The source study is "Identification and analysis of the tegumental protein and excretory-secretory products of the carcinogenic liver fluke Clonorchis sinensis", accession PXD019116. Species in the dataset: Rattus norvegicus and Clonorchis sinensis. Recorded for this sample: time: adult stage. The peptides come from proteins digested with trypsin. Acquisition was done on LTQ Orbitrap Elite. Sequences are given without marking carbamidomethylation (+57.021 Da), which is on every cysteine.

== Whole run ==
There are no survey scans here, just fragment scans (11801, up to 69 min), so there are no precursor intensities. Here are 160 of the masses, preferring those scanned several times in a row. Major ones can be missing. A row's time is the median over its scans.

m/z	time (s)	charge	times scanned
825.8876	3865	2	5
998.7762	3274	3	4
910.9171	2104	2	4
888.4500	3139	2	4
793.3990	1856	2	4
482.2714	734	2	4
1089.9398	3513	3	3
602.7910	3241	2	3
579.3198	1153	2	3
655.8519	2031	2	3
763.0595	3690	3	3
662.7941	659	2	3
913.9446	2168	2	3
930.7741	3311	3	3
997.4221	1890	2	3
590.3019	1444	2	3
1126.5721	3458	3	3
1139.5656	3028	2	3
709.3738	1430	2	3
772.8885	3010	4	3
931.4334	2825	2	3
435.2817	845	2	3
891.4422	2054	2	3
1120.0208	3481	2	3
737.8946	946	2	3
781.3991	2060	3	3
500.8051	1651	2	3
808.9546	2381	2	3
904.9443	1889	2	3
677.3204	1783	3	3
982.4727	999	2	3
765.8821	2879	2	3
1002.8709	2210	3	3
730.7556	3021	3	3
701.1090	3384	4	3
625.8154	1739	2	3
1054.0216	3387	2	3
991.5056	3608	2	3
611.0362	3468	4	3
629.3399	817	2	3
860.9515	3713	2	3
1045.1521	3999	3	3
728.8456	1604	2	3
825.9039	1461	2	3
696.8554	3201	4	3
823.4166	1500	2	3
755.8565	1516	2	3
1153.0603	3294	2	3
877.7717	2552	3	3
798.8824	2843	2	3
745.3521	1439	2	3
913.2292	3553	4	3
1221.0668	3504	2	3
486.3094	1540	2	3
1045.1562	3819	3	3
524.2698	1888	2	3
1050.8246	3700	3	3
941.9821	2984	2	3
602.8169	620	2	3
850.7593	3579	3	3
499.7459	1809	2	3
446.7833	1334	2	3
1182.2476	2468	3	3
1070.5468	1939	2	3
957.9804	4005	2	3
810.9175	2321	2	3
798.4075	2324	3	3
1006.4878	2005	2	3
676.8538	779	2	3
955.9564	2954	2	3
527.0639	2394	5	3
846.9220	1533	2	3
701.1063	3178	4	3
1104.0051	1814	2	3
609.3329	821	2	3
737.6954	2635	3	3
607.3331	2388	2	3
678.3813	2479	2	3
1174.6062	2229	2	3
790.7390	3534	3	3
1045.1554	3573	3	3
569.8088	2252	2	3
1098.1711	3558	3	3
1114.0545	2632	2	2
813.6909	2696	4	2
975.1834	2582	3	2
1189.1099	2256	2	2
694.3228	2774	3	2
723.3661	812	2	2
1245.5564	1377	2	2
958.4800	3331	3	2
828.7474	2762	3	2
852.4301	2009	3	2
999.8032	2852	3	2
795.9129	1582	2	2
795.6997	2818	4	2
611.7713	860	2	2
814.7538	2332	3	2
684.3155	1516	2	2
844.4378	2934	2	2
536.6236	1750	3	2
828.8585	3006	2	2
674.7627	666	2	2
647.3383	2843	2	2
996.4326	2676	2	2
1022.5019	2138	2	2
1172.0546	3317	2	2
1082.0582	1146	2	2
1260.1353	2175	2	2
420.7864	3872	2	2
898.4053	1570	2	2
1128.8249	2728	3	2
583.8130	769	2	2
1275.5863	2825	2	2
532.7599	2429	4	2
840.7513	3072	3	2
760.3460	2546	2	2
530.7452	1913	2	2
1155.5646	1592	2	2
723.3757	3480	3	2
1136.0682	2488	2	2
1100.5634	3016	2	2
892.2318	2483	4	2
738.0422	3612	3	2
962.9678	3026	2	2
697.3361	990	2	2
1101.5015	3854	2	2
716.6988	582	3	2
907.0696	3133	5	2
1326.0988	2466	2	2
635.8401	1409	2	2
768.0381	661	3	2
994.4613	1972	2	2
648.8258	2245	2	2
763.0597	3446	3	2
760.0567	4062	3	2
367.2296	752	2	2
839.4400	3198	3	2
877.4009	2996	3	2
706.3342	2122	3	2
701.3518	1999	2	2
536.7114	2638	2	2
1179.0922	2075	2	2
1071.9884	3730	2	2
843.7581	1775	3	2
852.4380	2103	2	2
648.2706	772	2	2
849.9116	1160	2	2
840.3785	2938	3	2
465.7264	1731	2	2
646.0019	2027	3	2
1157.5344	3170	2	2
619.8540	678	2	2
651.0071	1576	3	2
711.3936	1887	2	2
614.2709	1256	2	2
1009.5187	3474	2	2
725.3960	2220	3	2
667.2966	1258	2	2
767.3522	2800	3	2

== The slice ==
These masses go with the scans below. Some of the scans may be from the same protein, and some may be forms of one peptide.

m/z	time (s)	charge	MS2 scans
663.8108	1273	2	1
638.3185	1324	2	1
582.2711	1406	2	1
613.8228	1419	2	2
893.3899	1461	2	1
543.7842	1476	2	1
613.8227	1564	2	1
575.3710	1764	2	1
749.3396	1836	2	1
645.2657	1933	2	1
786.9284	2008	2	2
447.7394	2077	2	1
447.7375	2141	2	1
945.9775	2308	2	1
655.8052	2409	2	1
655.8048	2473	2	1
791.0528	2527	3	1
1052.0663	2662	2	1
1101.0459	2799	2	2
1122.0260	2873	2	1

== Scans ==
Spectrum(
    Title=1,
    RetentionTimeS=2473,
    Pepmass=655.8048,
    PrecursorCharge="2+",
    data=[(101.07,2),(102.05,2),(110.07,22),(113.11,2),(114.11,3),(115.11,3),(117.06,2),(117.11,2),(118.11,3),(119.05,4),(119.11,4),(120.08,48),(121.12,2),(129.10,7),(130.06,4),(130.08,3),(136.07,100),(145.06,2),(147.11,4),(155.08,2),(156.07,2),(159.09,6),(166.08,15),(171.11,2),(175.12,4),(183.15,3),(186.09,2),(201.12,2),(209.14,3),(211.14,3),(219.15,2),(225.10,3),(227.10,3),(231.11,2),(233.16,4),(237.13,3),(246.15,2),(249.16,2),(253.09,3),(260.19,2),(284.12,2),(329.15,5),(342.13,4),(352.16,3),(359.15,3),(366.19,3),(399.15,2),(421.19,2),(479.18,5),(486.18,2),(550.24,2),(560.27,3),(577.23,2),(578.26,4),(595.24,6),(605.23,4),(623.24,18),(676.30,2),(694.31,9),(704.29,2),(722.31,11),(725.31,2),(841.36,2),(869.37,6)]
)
Best match: SGPEDHVFIYF, 99%
Source protein: Hemoglobinase (CSKR_101212, A0A8T1MKT2) (or a close relative)
Explained peaks: 102.05 -> imm. E | 110.07 -> imm. H | 117.06 -> a2 | 120.08 -> imm. F | 136.07 -> imm. Y | 145.06 -> b2 | 155.08 -> internal-GP | 166.08 -> y1 | 209.14 -> internal-HV-CO | 225.10 -> internal-DH-CO | 227.10 -> internal-PE | 237.13 -> internal-HV | 253.09 -> internal-DH | 284.12 -> internal-GPE | 329.15 -> y2 | 342.13 -> internal-PED | 352.16 -> internal-DHV | 399.15 -> internal-GPED | 479.18 -> internal-PEDH | 486.18 -> b5 | 578.26 -> internal-PEDHV | 595.24 -> a6 | 605.23 -> b6-H2O | 623.24 -> b6 | 694.31 -> a7 | 704.29 -> b7-H2O | 722.31 -> b7 | 869.37 -> b8

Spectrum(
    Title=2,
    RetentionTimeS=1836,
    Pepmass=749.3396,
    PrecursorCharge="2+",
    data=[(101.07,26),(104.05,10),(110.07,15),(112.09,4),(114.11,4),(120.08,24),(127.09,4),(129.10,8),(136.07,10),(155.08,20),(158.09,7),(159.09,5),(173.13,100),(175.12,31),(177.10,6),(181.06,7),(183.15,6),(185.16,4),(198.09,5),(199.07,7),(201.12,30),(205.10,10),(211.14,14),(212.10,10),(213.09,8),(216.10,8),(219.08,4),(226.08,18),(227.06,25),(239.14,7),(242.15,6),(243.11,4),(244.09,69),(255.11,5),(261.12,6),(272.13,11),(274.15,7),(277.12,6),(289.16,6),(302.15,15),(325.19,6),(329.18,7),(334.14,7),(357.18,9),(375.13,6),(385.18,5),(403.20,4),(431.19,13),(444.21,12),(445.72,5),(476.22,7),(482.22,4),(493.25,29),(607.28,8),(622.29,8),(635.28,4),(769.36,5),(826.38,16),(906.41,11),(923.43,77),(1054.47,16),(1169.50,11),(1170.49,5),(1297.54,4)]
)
Best match: SLQDMPGFEGFNR, 99%
Source protein: Calpain, variant 2 (CSKR_111156, A0A8T1MXU0)
Explained peaks: 101.07 -> imm. Q | 104.05 -> imm. M | 112.09 -> imm. R-NH3 | 120.08 -> imm. F | 127.09 -> internal-PG-CO | 155.08 -> internal-PG | 158.09 -> y1-NH3 | 173.13 -> a2 | 175.12 -> y1 | 177.10 -> internal-GF-CO | 201.12 -> b2 | 205.10 -> internal-GF | 216.10 -> internal-QD-CO | 242.15 -> internal-LQ | 244.09 -> internal-QD | 272.13 -> y2-NH3 | 277.12 -> internal-FE | 289.16 -> y2 | 302.15 -> internal-PGF | 329.18 -> b3 | 334.14 -> internal-GFE | 357.18 -> internal-LQD | 375.13 -> internal-QDM | 385.18 -> y6++ | 431.19 -> internal-PGFE | 444.21 -> b4 | 476.22 -> y4-NH3 | 493.25 -> y4 | 622.29 -> y5 | 635.28 -> internal-PGFEGF | 769.36 -> y6 | 826.38 -> y7 | 906.41 -> y8-NH3 | 923.43 -> y8 | 1054.47 -> y9 | 1169.50 -> y10 | 1297.54 -> y11

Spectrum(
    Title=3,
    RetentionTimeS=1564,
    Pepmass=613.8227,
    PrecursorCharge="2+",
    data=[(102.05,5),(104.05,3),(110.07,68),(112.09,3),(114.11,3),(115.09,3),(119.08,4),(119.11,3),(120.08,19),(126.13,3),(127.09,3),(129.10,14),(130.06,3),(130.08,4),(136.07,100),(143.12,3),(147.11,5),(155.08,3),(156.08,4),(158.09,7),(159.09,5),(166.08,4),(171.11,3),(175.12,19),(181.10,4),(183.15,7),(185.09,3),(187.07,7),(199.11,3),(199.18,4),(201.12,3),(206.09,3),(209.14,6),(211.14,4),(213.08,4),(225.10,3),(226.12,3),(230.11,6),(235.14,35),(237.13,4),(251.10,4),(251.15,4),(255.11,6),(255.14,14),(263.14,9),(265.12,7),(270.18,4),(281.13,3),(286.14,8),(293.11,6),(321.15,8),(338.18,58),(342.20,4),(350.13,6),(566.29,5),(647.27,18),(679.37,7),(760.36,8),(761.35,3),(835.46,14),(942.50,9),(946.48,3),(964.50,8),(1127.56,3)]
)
Best match: VYEGVIIDYR, 99%
Source protein: Hemoglobinase (CSKR_101212, A0A8T1MKT2) (or a close relative)
Explained peaks: 102.05 -> imm. E | 112.09 -> imm. R-NH3 | 136.07 -> imm. Y | 158.09 -> y1-NH3 | 175.12 -> y1 | 187.07 -> internal-EG | 235.14 -> a2 | 263.14 -> b2 | 265.12 -> internal-YE-CO | 270.18 -> internal-GVI | 286.14 -> internal-EGV | 293.11 -> internal-YE | 321.15 -> y2-NH3 | 338.18 -> y2 | 342.20 -> internal-IID | 350.13 -> internal-YEG | 566.29 -> y4 | 679.37 -> y5 | 835.46 -> y7 | 946.48 -> y8-H2O | 964.50 -> y8 | 1127.56 -> y9

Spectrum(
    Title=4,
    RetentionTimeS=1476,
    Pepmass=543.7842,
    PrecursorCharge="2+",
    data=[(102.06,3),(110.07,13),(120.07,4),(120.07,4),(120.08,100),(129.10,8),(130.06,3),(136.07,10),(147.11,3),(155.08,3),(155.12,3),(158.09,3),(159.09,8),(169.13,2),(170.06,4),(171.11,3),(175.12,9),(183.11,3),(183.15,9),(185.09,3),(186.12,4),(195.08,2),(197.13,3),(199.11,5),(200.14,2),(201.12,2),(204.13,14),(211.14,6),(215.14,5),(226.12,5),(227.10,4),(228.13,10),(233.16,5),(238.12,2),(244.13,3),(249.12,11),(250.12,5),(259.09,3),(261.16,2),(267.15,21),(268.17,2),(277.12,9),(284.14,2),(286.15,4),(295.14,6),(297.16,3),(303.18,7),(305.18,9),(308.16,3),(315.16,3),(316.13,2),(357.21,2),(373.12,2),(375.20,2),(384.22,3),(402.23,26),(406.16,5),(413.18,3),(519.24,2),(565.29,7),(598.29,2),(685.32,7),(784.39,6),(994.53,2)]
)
Best match: FFINYPTGK, 99%
Source protein: Glycogen debranching enzyme (CSKR_107758, A0A8T1M6W4)
Explained peaks: 120.08 -> imm. F | 129.10 -> y1-H2O | 136.07 -> imm. Y | 147.11 -> y1 | 171.11 -> internal-PT-CO | 186.12 -> y2-H2O | 199.11 -> internal-PT | 200.14 -> internal-IN-CO | 204.13 -> y2 | 228.13 -> internal-IN | 233.16 -> internal-FI-CO | 261.16 -> internal-FI | 267.15 -> a2 | 295.14 -> b2 | 305.18 -> y3 | 384.22 -> y4-H2O | 402.23 -> y4 | 565.29 -> y5

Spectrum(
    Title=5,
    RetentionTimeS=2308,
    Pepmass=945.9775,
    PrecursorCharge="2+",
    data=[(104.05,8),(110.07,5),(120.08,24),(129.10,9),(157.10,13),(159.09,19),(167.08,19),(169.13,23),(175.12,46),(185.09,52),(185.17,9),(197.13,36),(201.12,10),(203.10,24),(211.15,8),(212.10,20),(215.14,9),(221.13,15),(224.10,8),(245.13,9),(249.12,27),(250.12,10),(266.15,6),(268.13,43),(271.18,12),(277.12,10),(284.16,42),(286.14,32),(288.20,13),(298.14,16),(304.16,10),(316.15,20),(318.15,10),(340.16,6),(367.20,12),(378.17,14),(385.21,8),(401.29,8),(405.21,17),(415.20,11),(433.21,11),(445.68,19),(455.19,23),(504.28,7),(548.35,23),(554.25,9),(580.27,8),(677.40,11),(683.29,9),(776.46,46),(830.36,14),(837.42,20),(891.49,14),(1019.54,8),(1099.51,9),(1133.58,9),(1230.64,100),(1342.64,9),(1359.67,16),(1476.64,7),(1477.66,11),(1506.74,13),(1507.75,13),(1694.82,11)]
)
Best match: VPSTFEPNQDVEFILR, 99%
Source protein: Calpain, variant 2 (CSKR_111156, A0A8T1MXU0)
Explained peaks: 120.08 -> imm. F | 157.10 -> internal-PS-CO | 167.08 -> internal-PS-H2O | 169.13 -> a2 | 175.12 -> y1 | 185.09 -> internal-PS | 197.13 -> b2 | 212.10 -> internal-PN | 221.13 -> internal-TF-CO | 249.12 -> internal-TF | 266.15 -> b3-H2O | 268.13 -> internal-PST-H2O | 271.18 -> y2-NH3 | 277.12 -> internal-FE | 284.16 -> b3 | 286.14 -> internal-PST | 288.20 -> y2 | 367.20 -> b4-H2O | 378.17 -> internal-TFE | 385.21 -> b4 | 401.29 -> y3 | 433.21 -> internal-PSTF | 455.19 -> internal-PNQD | 548.35 -> y4 | 554.25 -> internal-PNQDV | 677.40 -> y5 | 776.46 -> y6 | 891.49 -> y7 | 1019.54 -> y8 | 1133.58 -> y9 | 1230.64 -> y10 | 1342.64 -> y11-NH3 | 1359.67 -> y11 | 1506.74 -> y12 | 1507.75 -> y12 isotope | 1694.82 -> y14

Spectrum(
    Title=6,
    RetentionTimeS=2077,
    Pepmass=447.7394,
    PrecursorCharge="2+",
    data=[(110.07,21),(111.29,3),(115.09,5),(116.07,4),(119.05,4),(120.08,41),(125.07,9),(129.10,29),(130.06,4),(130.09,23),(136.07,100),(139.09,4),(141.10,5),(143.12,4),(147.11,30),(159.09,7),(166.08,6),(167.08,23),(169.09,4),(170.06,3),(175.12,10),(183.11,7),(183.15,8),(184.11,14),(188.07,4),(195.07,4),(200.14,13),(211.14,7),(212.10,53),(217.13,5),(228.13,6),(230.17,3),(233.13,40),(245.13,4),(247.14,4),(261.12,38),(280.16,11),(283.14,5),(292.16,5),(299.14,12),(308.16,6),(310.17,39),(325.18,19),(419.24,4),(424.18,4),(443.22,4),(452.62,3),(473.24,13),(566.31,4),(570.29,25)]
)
Best match: NPIYPYK, 75%
Source protein: Muscleblind-like protein (CSKR_200217, A0A8T1M0F7), if the peptide is right
Explained peaks: 129.10 -> y1-H2O | 130.09 -> y1-NH3 | 136.07 -> imm. Y | 147.11 -> y1 | 183.15 -> internal-PI-CO | 184.11 -> a2 | 195.07 -> b2-NH3 | 211.14 -> internal-PI | 212.10 -> b2 | 233.13 -> internal-YP-CO | 261.12 -> internal-YP | 292.16 -> y2-H2O | 308.16 -> b3-NH3 | 310.17 -> y2 | 325.18 -> b3 | 424.18 -> internal-YPY | 570.29 -> y4

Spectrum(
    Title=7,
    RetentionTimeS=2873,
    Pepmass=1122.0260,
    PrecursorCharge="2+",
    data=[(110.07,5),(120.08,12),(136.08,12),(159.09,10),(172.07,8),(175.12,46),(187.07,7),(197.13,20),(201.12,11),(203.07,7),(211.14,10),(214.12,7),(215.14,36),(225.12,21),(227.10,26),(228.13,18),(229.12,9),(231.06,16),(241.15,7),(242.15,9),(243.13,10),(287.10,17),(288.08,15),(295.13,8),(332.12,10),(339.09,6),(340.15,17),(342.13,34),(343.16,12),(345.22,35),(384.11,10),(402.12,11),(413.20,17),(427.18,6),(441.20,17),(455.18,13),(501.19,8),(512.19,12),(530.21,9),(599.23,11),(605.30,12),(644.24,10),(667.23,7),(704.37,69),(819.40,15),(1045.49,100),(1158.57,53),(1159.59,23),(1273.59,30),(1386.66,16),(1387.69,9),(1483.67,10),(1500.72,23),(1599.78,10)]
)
Best match: ELDDGNVNLDIPEDVMEAVR, 99%
Source protein: Calpain, variant 2 (CSKR_111156, A0A8T1MXU0)
Explained peaks: 172.07 -> internal-GN | 175.12 -> y1 | 201.12 -> internal-LD-CO | 203.07 -> internal-DD-CO | 211.14 -> internal-IP | 214.12 -> internal-NV | 215.14 -> a2 | 225.12 -> b2-H2O | 227.10 -> internal-PE | 228.13 -> internal-NL | 229.12 -> internal-LD | 231.06 -> internal-DD | 243.13 -> b2 | 287.10 -> internal-DGN | 288.08 -> internal-DDG | 332.12 -> internal-MEA | 340.15 -> b3-H2O | 342.13 -> internal-PED | 343.16 -> internal-NLD | 345.22 -> y3 | 402.12 -> internal-DDGN | 441.20 -> internal-PEDV | 455.18 -> b4-H2O | 512.19 -> b5-H2O | 530.21 -> b5 | 605.30 -> y5 | 644.24 -> b6 | 704.37 -> y6 | 819.40 -> y7 | 1045.49 -> y9 | 1158.57 -> y10 | 1273.59 -> y11 | 1386.66 -> y12 | 1500.72 -> y13 | 1599.78 -> y14

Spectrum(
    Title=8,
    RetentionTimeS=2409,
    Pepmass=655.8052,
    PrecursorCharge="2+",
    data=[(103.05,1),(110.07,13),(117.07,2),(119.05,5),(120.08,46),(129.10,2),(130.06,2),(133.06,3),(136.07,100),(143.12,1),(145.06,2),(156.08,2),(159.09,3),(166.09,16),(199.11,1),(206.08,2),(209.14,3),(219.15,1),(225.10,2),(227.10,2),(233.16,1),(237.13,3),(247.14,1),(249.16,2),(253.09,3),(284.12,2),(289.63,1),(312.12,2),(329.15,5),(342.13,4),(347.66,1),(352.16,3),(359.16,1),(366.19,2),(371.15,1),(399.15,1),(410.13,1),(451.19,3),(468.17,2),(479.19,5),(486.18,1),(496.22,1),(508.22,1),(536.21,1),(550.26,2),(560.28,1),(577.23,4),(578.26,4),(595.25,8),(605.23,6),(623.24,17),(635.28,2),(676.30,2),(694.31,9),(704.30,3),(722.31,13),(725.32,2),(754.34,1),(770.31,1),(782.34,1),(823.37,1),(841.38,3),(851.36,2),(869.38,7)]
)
The same precursor as scan 1. The peaks in common include that scan's b2, b5, b6, b7, b8, y1 and y2.
Best match: SGPEDHVFIYF, 99%
Source protein: Hemoglobinase (CSKR_101212, A0A8T1MKT2) (or a close relative)
Explained peaks: 110.07 -> imm. H | 117.07 -> a2 | 120.08 -> imm. F | 136.07 -> imm. Y | 145.06 -> b2 | 166.09 -> y1 | 199.11 -> internal-PE-CO | 209.14 -> internal-HV-CO | 219.15 -> internal-VF-CO | 225.10 -> internal-DH-CO | 227.10 -> internal-PE | 237.13 -> internal-HV | 247.14 -> internal-VF | 253.09 -> internal-DH | 284.12 -> internal-GPE | 312.12 -> b6++ | 329.15 -> y2 | 342.13 -> internal-PED | 352.16 -> internal-DHV | 371.15 -> b4 | 399.15 -> internal-GPED | 468.17 -> b5-H2O | 479.19 -> internal-PEDH | 486.18 -> b5 | 578.26 -> internal-PEDHV | 595.25 -> a6 | 605.23 -> b6-H2O | 623.24 -> b6 | 694.31 -> a7 | 704.30 -> b7-H2O | 722.31 -> b7 | 725.32 -> internal-PEDHVF | 841.38 -> a8 | 851.36 -> b8-H2O | 869.38 -> b8

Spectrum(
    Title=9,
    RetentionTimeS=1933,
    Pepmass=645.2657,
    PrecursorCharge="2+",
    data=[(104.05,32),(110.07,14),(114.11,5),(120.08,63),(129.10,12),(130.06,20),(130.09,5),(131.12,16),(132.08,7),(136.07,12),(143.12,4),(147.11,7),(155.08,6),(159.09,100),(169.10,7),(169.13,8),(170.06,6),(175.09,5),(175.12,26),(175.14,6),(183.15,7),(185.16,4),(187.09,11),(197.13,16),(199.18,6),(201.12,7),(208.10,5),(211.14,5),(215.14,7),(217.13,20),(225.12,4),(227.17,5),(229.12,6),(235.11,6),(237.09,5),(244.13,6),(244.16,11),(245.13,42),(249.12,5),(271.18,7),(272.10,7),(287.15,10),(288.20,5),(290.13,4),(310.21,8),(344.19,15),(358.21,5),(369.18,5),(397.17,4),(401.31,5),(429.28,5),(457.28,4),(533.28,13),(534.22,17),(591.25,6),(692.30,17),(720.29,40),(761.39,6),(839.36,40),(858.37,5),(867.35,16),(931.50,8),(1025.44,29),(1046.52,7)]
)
Best match: FRDDGEFWMS, 75%
Source protein: Calpain, variant 2 (CSKR_111156, A0A8T1MXU0), if the peptide is right
Explained peaks: 104.05 -> imm. M | 120.08 -> imm. F | 159.09 -> imm. W | 237.09 -> y2 | 287.15 -> b2-NH3 | 534.22 -> b4 | 591.25 -> b5 | 692.30 -> a6 | 720.29 -> b6 | 839.36 -> a7 | 867.35 -> b7

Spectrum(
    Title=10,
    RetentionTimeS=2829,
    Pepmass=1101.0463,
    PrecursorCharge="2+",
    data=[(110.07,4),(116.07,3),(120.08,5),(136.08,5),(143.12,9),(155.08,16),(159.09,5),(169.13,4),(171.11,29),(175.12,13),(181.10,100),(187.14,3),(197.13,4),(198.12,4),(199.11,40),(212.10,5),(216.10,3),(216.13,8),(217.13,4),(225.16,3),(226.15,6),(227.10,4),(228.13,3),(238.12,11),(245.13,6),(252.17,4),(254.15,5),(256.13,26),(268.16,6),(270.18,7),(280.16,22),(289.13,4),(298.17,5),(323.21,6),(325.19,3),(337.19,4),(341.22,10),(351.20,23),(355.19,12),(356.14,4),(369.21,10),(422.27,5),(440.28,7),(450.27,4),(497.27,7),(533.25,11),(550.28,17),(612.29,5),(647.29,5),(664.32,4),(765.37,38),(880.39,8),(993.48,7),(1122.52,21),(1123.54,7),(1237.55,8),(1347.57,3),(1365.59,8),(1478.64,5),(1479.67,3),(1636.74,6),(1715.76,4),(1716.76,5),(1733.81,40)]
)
Best match: GLPTVPGTIQDELDTNPFMR, 99%
Source protein: hydroxyacylglutathione hydrolase (CLF_111618, G7YLT3)
Explained peaks: 120.08 -> imm. F | 143.12 -> a2 | 155.08 -> internal-PG | 169.13 -> internal-VP-CO | 171.11 -> b2 | 175.12 -> y1 | 181.10 -> internal-PT-H2O | 197.13 -> internal-VP | 199.11 -> internal-PT | 212.10 -> internal-NP | 216.10 -> internal-TN | 217.13 -> internal-PF-CO | 238.12 -> internal-PGT-H2O | 245.13 -> internal-PF | 254.15 -> internal-VPG | 256.13 -> internal-PGT | 268.16 -> b3 | 280.16 -> internal-PTV-H2O | 289.13 -> y2-NH3 | 298.17 -> internal-PTV | 341.22 -> a4 | 351.20 -> b4-H2O | 355.19 -> internal-TVPG | 369.21 -> b4 | 450.27 -> b5-H2O | 497.27 -> internal-PGTIQ | 533.25 -> y4-NH3 | 550.28 -> y4 | 612.29 -> internal-PGTIQD | 647.29 -> y5-NH3 | 664.32 -> y5 | 765.37 -> y6 | 880.39 -> y7 | 993.48 -> y8 | 1122.52 -> y9 | 1237.55 -> y10 | 1347.57 -> y11-H2O | 1365.59 -> y11 | 1636.74 -> y14 | 1716.76 -> y15-NH3 | 1733.81 -> y15

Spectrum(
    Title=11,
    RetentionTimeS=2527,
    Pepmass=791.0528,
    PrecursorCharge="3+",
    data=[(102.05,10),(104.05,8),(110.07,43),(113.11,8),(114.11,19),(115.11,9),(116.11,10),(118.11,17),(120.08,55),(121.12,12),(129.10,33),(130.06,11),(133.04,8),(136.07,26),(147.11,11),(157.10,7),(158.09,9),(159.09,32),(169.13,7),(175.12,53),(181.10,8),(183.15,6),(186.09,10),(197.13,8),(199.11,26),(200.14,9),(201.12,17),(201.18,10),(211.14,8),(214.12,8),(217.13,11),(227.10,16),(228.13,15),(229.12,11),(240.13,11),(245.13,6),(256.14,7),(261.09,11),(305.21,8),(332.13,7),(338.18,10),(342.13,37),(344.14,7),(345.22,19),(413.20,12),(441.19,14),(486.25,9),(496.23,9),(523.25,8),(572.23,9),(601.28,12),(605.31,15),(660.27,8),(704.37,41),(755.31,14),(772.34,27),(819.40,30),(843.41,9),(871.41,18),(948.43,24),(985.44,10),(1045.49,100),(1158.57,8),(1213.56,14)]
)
Against scan 7, the neutral mass is about 128.10 Da heavier. The peaks in common include scan 7's y1, y3, y5, y6, y7, y9 and y10. Shifted by that mass: scan 7's b6 to 772.34 (b7 here).
Best match: KELDDGNVNLDIPEDVMEAVR, 99%
Source protein: Calpain, variant 2 (CSKR_111156, A0A8T1MXU0)
Explained peaks: 102.05 -> imm. E | 104.05 -> imm. M | 158.09 -> y1-NH3 | 175.12 -> y1 | 183.15 -> internal-IP-CO | 199.11 -> internal-PE-CO | 200.14 -> internal-NL-CO | 201.12 -> internal-LD-CO | 211.14 -> internal-IP | 214.12 -> internal-NV | 227.10 -> internal-PE | 228.13 -> internal-NL | 229.12 -> internal-LD | 240.13 -> b2-H2O | 261.09 -> internal-ME | 332.13 -> internal-MEA | 342.13 -> internal-PED | 344.14 -> internal-LDD | 345.22 -> y3 | 441.19 -> internal-PEDV | 486.25 -> b4 | 523.25 -> y9++ | 572.23 -> internal-PEDVM | 601.28 -> b5 | 605.31 -> y5 | 704.37 -> y6 | 755.31 -> b7-NH3 | 772.34 -> b7 | 819.40 -> y7 | 843.41 -> a8 | 871.41 -> b8 | 948.43 -> y8 | 985.44 -> b9 | 1045.49 -> y9 | 1158.57 -> y10 | 1213.56 -> b11

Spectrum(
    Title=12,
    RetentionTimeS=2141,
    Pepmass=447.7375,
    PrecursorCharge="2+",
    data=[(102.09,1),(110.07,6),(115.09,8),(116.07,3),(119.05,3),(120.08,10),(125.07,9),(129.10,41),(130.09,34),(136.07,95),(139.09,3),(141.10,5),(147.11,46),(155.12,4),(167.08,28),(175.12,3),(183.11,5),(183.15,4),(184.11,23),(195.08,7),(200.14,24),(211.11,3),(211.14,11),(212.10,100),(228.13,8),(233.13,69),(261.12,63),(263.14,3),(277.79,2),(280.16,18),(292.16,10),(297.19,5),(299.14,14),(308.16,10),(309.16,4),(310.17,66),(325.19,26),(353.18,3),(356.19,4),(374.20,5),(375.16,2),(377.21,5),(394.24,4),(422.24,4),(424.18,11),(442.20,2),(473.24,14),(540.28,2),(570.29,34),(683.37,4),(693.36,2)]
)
Best match: NPIYPYK, 80% or NPIPYYK, 5%
These differ by one swap of neighbours.
Source protein: Muscleblind-like protein (CSKR_200217, A0A8T1M0F7), if the peptide is right
Explained peaks (first sequence): 129.10 -> y1-H2O | 130.09 -> y1-NH3 | 136.07 -> imm. Y | 147.11 -> y1 | 183.15 -> internal-PI-CO | 184.11 -> a2 | 195.08 -> b2-NH3 | 211.14 -> internal-PI | 212.10 -> b2 | 233.13 -> internal-YP-CO | 261.12 -> internal-YP | 292.16 -> y2-H2O | 297.19 -> a3 | 308.16 -> b3-NH3 | 310.17 -> y2 | 325.19 -> b3 | 374.20 -> internal-PIY | 424.18 -> internal-YPY | 570.29 -> y4 | 683.37 -> y5

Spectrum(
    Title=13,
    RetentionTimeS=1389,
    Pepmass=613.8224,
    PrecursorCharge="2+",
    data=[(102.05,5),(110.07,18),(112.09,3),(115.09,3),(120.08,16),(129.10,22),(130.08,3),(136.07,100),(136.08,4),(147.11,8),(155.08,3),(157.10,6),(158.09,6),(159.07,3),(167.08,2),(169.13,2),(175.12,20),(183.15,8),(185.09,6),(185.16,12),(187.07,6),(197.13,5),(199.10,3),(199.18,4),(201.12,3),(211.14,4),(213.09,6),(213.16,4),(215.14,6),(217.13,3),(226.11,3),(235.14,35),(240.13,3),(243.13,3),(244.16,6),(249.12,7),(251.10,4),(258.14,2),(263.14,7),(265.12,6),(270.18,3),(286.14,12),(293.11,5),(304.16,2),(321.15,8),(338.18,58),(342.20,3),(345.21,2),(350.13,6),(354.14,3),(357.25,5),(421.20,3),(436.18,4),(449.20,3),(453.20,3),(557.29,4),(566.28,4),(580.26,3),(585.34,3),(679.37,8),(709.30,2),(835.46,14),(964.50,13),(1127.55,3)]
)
Same precursor as scan 3, but 3 min earlier. The peaks in common include that scan's b2, y1, y2, y4, y5, y7, y8 and y9.
Best match: VYEGVIIDYR, 99%
Source protein: Hemoglobinase (CSKR_101212, A0A8T1MKT2) (or a close relative)
Explained peaks: 102.05 -> imm. E | 112.09 -> imm. R-NH3 | 129.10 -> internal-GV-CO | 136.07 -> imm. Y | 157.10 -> internal-GV | 158.09 -> y1-NH3 | 159.07 -> internal-EG-CO | 175.12 -> y1 | 185.16 -> internal-VI-CO | 187.07 -> internal-EG | 213.16 -> internal-VI | 235.14 -> a2 | 263.14 -> b2 | 265.12 -> internal-YE-CO | 270.18 -> internal-GVI | 286.14 -> internal-EGV | 293.11 -> internal-YE | 321.15 -> y2-NH3 | 338.18 -> y2 | 342.20 -> internal-IID | 350.13 -> internal-YEG | 421.20 -> a4 | 436.18 -> y3-NH3 | 449.20 -> b4 | 453.20 -> y3 | 566.28 -> y4 | 679.37 -> y5 | 835.46 -> y7 | 964.50 -> y8 | 1127.55 -> y9

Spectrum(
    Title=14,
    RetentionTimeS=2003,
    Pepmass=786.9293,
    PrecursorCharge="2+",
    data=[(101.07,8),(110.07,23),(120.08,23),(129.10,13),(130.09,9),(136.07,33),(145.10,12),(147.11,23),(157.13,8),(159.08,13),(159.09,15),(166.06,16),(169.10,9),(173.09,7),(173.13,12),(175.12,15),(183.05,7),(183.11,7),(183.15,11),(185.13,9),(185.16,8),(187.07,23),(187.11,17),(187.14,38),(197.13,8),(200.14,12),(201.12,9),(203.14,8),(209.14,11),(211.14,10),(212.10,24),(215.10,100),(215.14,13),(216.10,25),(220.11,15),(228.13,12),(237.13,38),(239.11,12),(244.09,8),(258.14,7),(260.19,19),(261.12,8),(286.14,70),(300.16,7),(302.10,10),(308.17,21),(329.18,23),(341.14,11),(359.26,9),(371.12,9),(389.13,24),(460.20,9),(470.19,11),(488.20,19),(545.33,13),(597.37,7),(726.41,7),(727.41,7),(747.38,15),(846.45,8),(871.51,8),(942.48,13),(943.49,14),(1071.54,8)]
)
Best match: VDALTNLVSDGEVIK, 99%
Source protein: hydroxyacylglutathione hydrolase (CLF_111618, G7YLT3)
Explained peaks: 129.10 -> y1-H2O | 130.09 -> y1-NH3 | 147.11 -> y1 | 187.11 -> a2 | 215.10 -> b2 | 258.14 -> a3 | 260.19 -> y2 | 286.14 -> b3 | 300.16 -> internal-DAL | 302.10 -> internal-DGE | 329.18 -> internal-LTN | 359.26 -> y3 | 389.13 -> internal-SDGE | 545.33 -> y5 | 747.38 -> y7 | 846.45 -> y8

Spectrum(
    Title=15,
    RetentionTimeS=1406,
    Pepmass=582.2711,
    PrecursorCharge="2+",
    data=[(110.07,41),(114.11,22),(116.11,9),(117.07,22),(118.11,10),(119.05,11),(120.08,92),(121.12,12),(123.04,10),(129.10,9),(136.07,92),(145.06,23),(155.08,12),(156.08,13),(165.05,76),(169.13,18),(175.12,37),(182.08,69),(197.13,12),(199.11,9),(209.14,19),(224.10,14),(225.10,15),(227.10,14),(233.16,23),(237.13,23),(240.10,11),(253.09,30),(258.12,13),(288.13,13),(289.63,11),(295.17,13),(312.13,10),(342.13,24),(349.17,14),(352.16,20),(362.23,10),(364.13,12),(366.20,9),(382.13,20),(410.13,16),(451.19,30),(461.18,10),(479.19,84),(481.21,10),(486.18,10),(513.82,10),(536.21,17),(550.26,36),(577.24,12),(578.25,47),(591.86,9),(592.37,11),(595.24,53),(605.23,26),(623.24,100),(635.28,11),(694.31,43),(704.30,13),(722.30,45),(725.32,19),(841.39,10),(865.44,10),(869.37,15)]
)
Relative to scan 1, the neutral mass is about 147.07 Da lighter. Shared peaks include that scan's b2, b5, b6, b7 and b8. Shifted by that mass: scan 1's y2 to 182.08 (y1 here).
Best match: SGPEDHVFIY, 99%
Source protein: Hemoglobinase (CSKR_101212, A0A8T1MKT2) (or a close relative)
Explained peaks: 110.07 -> imm. H | 117.07 -> a2 | 120.08 -> imm. F | 136.07 -> imm. Y | 145.06 -> b2 | 182.08 -> y1 | 224.10 -> b3-H2O | 295.17 -> y2 | 312.13 -> b6++ | 342.13 -> internal-PED | 352.16 -> internal-DHV | 382.13 -> internal-EDH | 479.19 -> internal-PEDH | 486.18 -> b5 | 578.25 -> internal-PEDHV | 595.24 -> a6 | 605.23 -> b6-H2O | 623.24 -> b6 | 694.31 -> a7 | 704.30 -> b7-H2O | 722.30 -> b7 | 725.32 -> internal-PEDHVF | 869.37 -> b8

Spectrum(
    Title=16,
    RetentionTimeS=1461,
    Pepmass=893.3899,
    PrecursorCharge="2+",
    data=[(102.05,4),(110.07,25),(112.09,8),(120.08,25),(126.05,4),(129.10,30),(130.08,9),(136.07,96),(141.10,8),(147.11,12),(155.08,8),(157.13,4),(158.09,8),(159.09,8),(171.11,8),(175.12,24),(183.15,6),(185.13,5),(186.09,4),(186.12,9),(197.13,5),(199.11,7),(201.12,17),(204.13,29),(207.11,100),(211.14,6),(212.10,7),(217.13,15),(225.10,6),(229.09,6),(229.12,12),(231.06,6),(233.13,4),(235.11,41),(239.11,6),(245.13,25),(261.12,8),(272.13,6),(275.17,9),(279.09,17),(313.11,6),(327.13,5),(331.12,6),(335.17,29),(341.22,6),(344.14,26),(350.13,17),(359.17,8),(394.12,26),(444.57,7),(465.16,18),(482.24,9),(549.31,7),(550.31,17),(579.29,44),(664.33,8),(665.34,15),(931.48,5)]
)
Best match: AYDDIANNSENPFMGK, 99%
Source protein: Hemoglobinase (CSKR_101212, A0A8T1MKT2) (or a close relative)
Explained peaks: 102.05 -> imm. E | 120.08 -> imm. F | 129.10 -> y1-H2O | 130.08 -> y1-NH3 | 136.07 -> imm. Y | 147.11 -> y1 | 157.13 -> internal-IA-CO | 158.09 -> internal-AN-CO | 185.13 -> internal-IA | 186.09 -> internal-AN | 186.12 -> y2-H2O | 201.12 -> internal-DI-CO | 204.13 -> y2 | 207.11 -> a2 | 212.10 -> internal-NP | 217.13 -> internal-PF-CO | 229.09 -> internal-NN | 229.12 -> internal-DI | 231.06 -> internal-DD | 235.11 -> b2 | 245.13 -> internal-PF | 279.09 -> internal-YD | 313.11 -> internal-NSE-H2O | 331.12 -> internal-NSE | 335.17 -> y3 | 344.14 -> internal-DDI | 350.13 -> b3 | 359.17 -> internal-NPF | 394.12 -> internal-YDD | 465.16 -> b4 | 482.24 -> y4 | 579.29 -> y5

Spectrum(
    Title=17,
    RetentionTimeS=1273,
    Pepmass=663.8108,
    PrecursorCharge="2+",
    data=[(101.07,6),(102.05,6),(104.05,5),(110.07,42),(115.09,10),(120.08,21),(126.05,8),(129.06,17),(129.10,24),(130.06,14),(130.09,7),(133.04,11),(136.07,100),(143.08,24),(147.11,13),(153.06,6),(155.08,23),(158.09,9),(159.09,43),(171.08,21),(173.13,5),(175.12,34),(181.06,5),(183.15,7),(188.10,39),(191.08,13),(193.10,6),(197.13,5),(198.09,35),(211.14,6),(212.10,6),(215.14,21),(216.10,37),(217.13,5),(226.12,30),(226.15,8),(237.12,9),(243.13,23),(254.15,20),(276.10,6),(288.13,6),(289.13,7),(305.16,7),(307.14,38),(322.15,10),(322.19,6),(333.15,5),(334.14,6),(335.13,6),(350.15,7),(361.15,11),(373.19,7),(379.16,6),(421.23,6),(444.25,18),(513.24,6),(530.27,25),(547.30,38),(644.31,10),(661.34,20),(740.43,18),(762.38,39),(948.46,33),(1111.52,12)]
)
Best match: NTYWTNPQFR, 99%
Source protein: Calpain, variant 2 (CSKR_111156, A0A8T1MXU0)
Explained peaks: 101.07 -> imm. Q | 120.08 -> imm. F | 136.07 -> imm. Y | 158.09 -> y1-NH3 | 159.09 -> imm. W | 175.12 -> y1 | 188.10 -> a2 | 198.09 -> b2-H2O | 212.10 -> internal-NP | 216.10 -> b2 | 226.12 -> internal-PQ | 288.13 -> internal-WT | 305.16 -> y2-NH3 | 322.15 -> internal-YW-CO | 322.19 -> y2 | 350.15 -> internal-YW | 361.15 -> b3-H2O | 373.19 -> y6-NH3++ | 379.16 -> b3 | 530.27 -> y4-NH3 | 547.30 -> y4 | 644.31 -> y5-NH3 | 661.34 -> y5 | 762.38 -> y6 | 948.46 -> y7 | 1111.52 -> y8

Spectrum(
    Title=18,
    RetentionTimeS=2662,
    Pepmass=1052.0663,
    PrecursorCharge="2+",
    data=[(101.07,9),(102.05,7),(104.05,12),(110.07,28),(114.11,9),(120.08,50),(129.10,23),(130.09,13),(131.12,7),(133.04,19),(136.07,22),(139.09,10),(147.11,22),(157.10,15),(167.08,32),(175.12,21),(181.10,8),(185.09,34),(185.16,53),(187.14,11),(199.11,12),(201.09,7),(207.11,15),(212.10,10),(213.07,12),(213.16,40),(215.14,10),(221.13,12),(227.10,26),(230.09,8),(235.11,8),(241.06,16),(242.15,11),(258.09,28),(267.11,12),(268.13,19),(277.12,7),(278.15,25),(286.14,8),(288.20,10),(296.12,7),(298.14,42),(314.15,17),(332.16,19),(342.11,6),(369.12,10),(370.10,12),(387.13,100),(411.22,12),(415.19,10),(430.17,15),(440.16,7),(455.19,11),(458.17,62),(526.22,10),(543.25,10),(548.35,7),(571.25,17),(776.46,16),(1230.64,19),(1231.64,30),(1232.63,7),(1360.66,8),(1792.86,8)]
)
Compared with scan 5, the neutral mass is about 212.18 Da heavier. Recurring here: scan 5's y1, y2, y4, y6 and y10.
Best match: VIVPSTFEPNQDVEFILR, 70%
Source protein: Calpain, variant 2 (CSKR_111156, A0A8T1MXU0), if the peptide is right
Explained peaks: 101.07 -> imm. Q | 102.05 -> imm. E | 120.08 -> imm. F | 175.12 -> y1 | 185.16 -> a2 | 213.16 -> b2 | 288.20 -> y2 | 548.35 -> y4 | 776.46 -> y6 | 1230.64 -> y10

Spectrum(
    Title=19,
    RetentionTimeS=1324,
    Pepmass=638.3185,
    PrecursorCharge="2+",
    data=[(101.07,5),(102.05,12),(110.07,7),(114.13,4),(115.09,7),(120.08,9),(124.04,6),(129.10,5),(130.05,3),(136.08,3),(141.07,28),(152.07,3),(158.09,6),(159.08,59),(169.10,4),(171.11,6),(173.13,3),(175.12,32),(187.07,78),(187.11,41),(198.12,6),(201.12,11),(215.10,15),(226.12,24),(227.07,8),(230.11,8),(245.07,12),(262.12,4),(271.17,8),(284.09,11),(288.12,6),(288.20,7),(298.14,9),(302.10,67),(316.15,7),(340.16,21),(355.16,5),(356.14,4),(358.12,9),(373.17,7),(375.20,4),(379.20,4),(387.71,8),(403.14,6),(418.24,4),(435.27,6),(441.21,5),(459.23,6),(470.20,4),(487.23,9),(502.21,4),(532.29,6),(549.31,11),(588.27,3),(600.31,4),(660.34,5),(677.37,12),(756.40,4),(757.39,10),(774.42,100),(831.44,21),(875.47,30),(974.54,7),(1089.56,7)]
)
Best match: GEDVTPQNFLR, 99%
Source protein: Hemoglobinase (CSKR_101212, A0A8T1MKT2) (or a close relative)
Explained peaks: 101.07 -> imm. Q | 102.05 -> imm. E | 120.08 -> imm. F | 158.09 -> y1-NH3 | 159.08 -> a2 | 173.13 -> internal-VT-CO | 175.12 -> y1 | 187.07 -> b2 | 187.11 -> internal-DV-CO | 198.12 -> internal-PQ-CO | 201.12 -> internal-VT | 215.10 -> internal-DV | 226.12 -> internal-PQ | 227.07 -> internal-ED-H2O | 245.07 -> internal-ED | 262.12 -> internal-NF | 271.17 -> y2-NH3 | 284.09 -> b3-H2O | 288.20 -> y2 | 298.14 -> internal-DVT-H2O | 302.10 -> b3 | 316.15 -> internal-DVT | 340.16 -> internal-PQN | 375.20 -> internal-NFL | 379.20 -> y6-NH3++ | 387.71 -> y6++ | 418.24 -> y3-NH3 | 435.27 -> y3 | 441.21 -> internal-TPQN | 487.23 -> internal-PQNF | 502.21 -> b5 | 532.29 -> y4-NH3 | 549.31 -> y4 | 600.31 -> internal-PQNFL | 660.34 -> y5-NH3 | 677.37 -> y5 | 757.39 -> y6-NH3 | 774.42 -> y6 | 875.47 -> y7 | 974.54 -> y8 | 1089.56 -> y9

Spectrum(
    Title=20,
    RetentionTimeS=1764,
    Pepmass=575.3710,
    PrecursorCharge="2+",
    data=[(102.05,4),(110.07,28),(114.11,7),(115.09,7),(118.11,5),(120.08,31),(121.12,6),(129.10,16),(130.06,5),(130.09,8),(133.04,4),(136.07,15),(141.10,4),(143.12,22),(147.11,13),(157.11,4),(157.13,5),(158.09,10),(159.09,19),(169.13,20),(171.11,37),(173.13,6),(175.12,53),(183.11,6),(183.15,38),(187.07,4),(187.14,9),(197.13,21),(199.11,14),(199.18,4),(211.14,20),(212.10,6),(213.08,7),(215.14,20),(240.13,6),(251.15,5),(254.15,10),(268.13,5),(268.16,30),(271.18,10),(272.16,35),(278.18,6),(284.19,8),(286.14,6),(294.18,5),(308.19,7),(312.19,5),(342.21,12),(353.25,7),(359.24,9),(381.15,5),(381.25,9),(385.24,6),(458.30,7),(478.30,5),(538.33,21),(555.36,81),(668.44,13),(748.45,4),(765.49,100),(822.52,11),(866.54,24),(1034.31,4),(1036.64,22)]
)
Best match: IGITPIPVALR, 99%
Source protein: Glycine amidinotransferase (CLF_109091, H2KUH6)
Explained peaks: 143.12 -> a2 | 157.11 -> y1-H2O | 158.09 -> y1-NH3 | 169.13 -> internal-PV-CO | 171.11 -> b2 | 175.12 -> y1 | 183.15 -> internal-PI-CO | 187.14 -> internal-IT-CO | 197.13 -> internal-PV | 199.11 -> internal-TP | 211.14 -> internal-PI | 215.14 -> internal-IT | 254.15 -> internal-GIT-H2O | 268.16 -> internal-PVA | 271.18 -> y2-NH3 | 272.16 -> internal-GIT | 278.18 -> y5++ | 284.19 -> b3 | 294.18 -> internal-ITP-H2O | 308.19 -> internal-PIP | 312.19 -> internal-ITP | 342.21 -> y3-NH3 | 359.24 -> y3 | 381.25 -> internal-IPVA | 385.24 -> b4 | 458.30 -> y4 | 478.30 -> internal-PIPVA | 538.33 -> y5-NH3 | 555.36 -> y5 | 668.44 -> y6 | 765.49 -> y7 | 866.54 -> y8 | 1036.64 -> y10

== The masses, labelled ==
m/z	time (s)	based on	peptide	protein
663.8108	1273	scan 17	NTYWTNPQFR	Calpain, variant 2 (A0A8T1MXU0)
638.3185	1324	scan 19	GEDVTPQNFLR	Hemoglobinase (A0A8T1MKT2) (or a close relative)
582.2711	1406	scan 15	SGPEDHVFIY	Hemoglobinase (A0A8T1MKT2) (or a close relative)
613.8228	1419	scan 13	VYEGVIIDYR	Hemoglobinase (A0A8T1MKT2) (or a close relative)
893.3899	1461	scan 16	AYDDIANNSENPFMGK	Hemoglobinase (A0A8T1MKT2) (or a close relative)
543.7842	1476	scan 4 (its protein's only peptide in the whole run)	FFINYPTGK	Glycogen debranching enzyme (A0A8T1M6W4) (rests on one peptide)
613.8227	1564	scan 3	VYEGVIIDYR	Hemoglobinase (A0A8T1MKT2) (or a close relative)
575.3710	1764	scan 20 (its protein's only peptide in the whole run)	IGITPIPVALR	Glycine amidinotransferase (H2KUH6) (rests on one peptide)
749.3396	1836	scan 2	SLQDMPGFEGFNR	Calpain, variant 2 (A0A8T1MXU0)
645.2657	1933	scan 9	FRDDGEFWMS (uncertain)	Calpain, variant 2 (A0A8T1MXU0), if the peptide is right
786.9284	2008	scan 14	VDALTNLVSDGEVIK	hydroxyacylglutathione hydrolase (G7YLT3)
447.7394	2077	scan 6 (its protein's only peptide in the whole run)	NPIYPYK (uncertain)	Muscleblind-like protein (A0A8T1M0F7), if the peptide is right (rests on one peptide)
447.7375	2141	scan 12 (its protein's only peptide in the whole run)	NPIYPYK (uncertain)	Muscleblind-like protein (A0A8T1M0F7), if the peptide is right (rests on one peptide)
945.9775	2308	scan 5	VPSTFEPNQDVEFILR	Calpain, variant 2 (A0A8T1MXU0)
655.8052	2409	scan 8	SGPEDHVFIYF	Hemoglobinase (A0A8T1MKT2) (or a close relative)
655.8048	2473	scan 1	SGPEDHVFIYF	Hemoglobinase (A0A8T1MKT2) (or a close relative)
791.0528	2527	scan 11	KELDDGNVNLDIPEDVMEAVR	Calpain, variant 2 (A0A8T1MXU0)
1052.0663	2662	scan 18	VIVPSTFEPNQDVEFILR (uncertain)	Calpain, variant 2 (A0A8T1MXU0), if the peptide is right
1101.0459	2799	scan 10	GLPTVPGTIQDELDTNPFMR	hydroxyacylglutathione hydrolase (G7YLT3)
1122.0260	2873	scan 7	ELDDGNVNLDIPEDVMEAVR	Calpain, variant 2 (A0A8T1MXU0)

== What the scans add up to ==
- Scans 1, 3, 8, 13, 15, 16 and 19: 5 peptides of Hemoglobinase (CSKR_101212, A0A8T1MKT2). These scans cover residues 77-92, 102-122 and 140-150 of its 432 residues.
- Scans 2, 5, 7, 11 and 17: 5 peptides of Calpain, variant 2 (CSKR_111156, A0A8T1MXU0). These scans cover residues 446-455, 543-558, 568-588 and 628-640 of its 768 residues. Scans 9 and 18 may belong here too.
- Scans 10 and 14: 2 peptides of hydroxyacylglutathione hydrolase (CLF_111618, G7YLT3). These scans cover residues 95-109 and 220-239 of its 268 residues.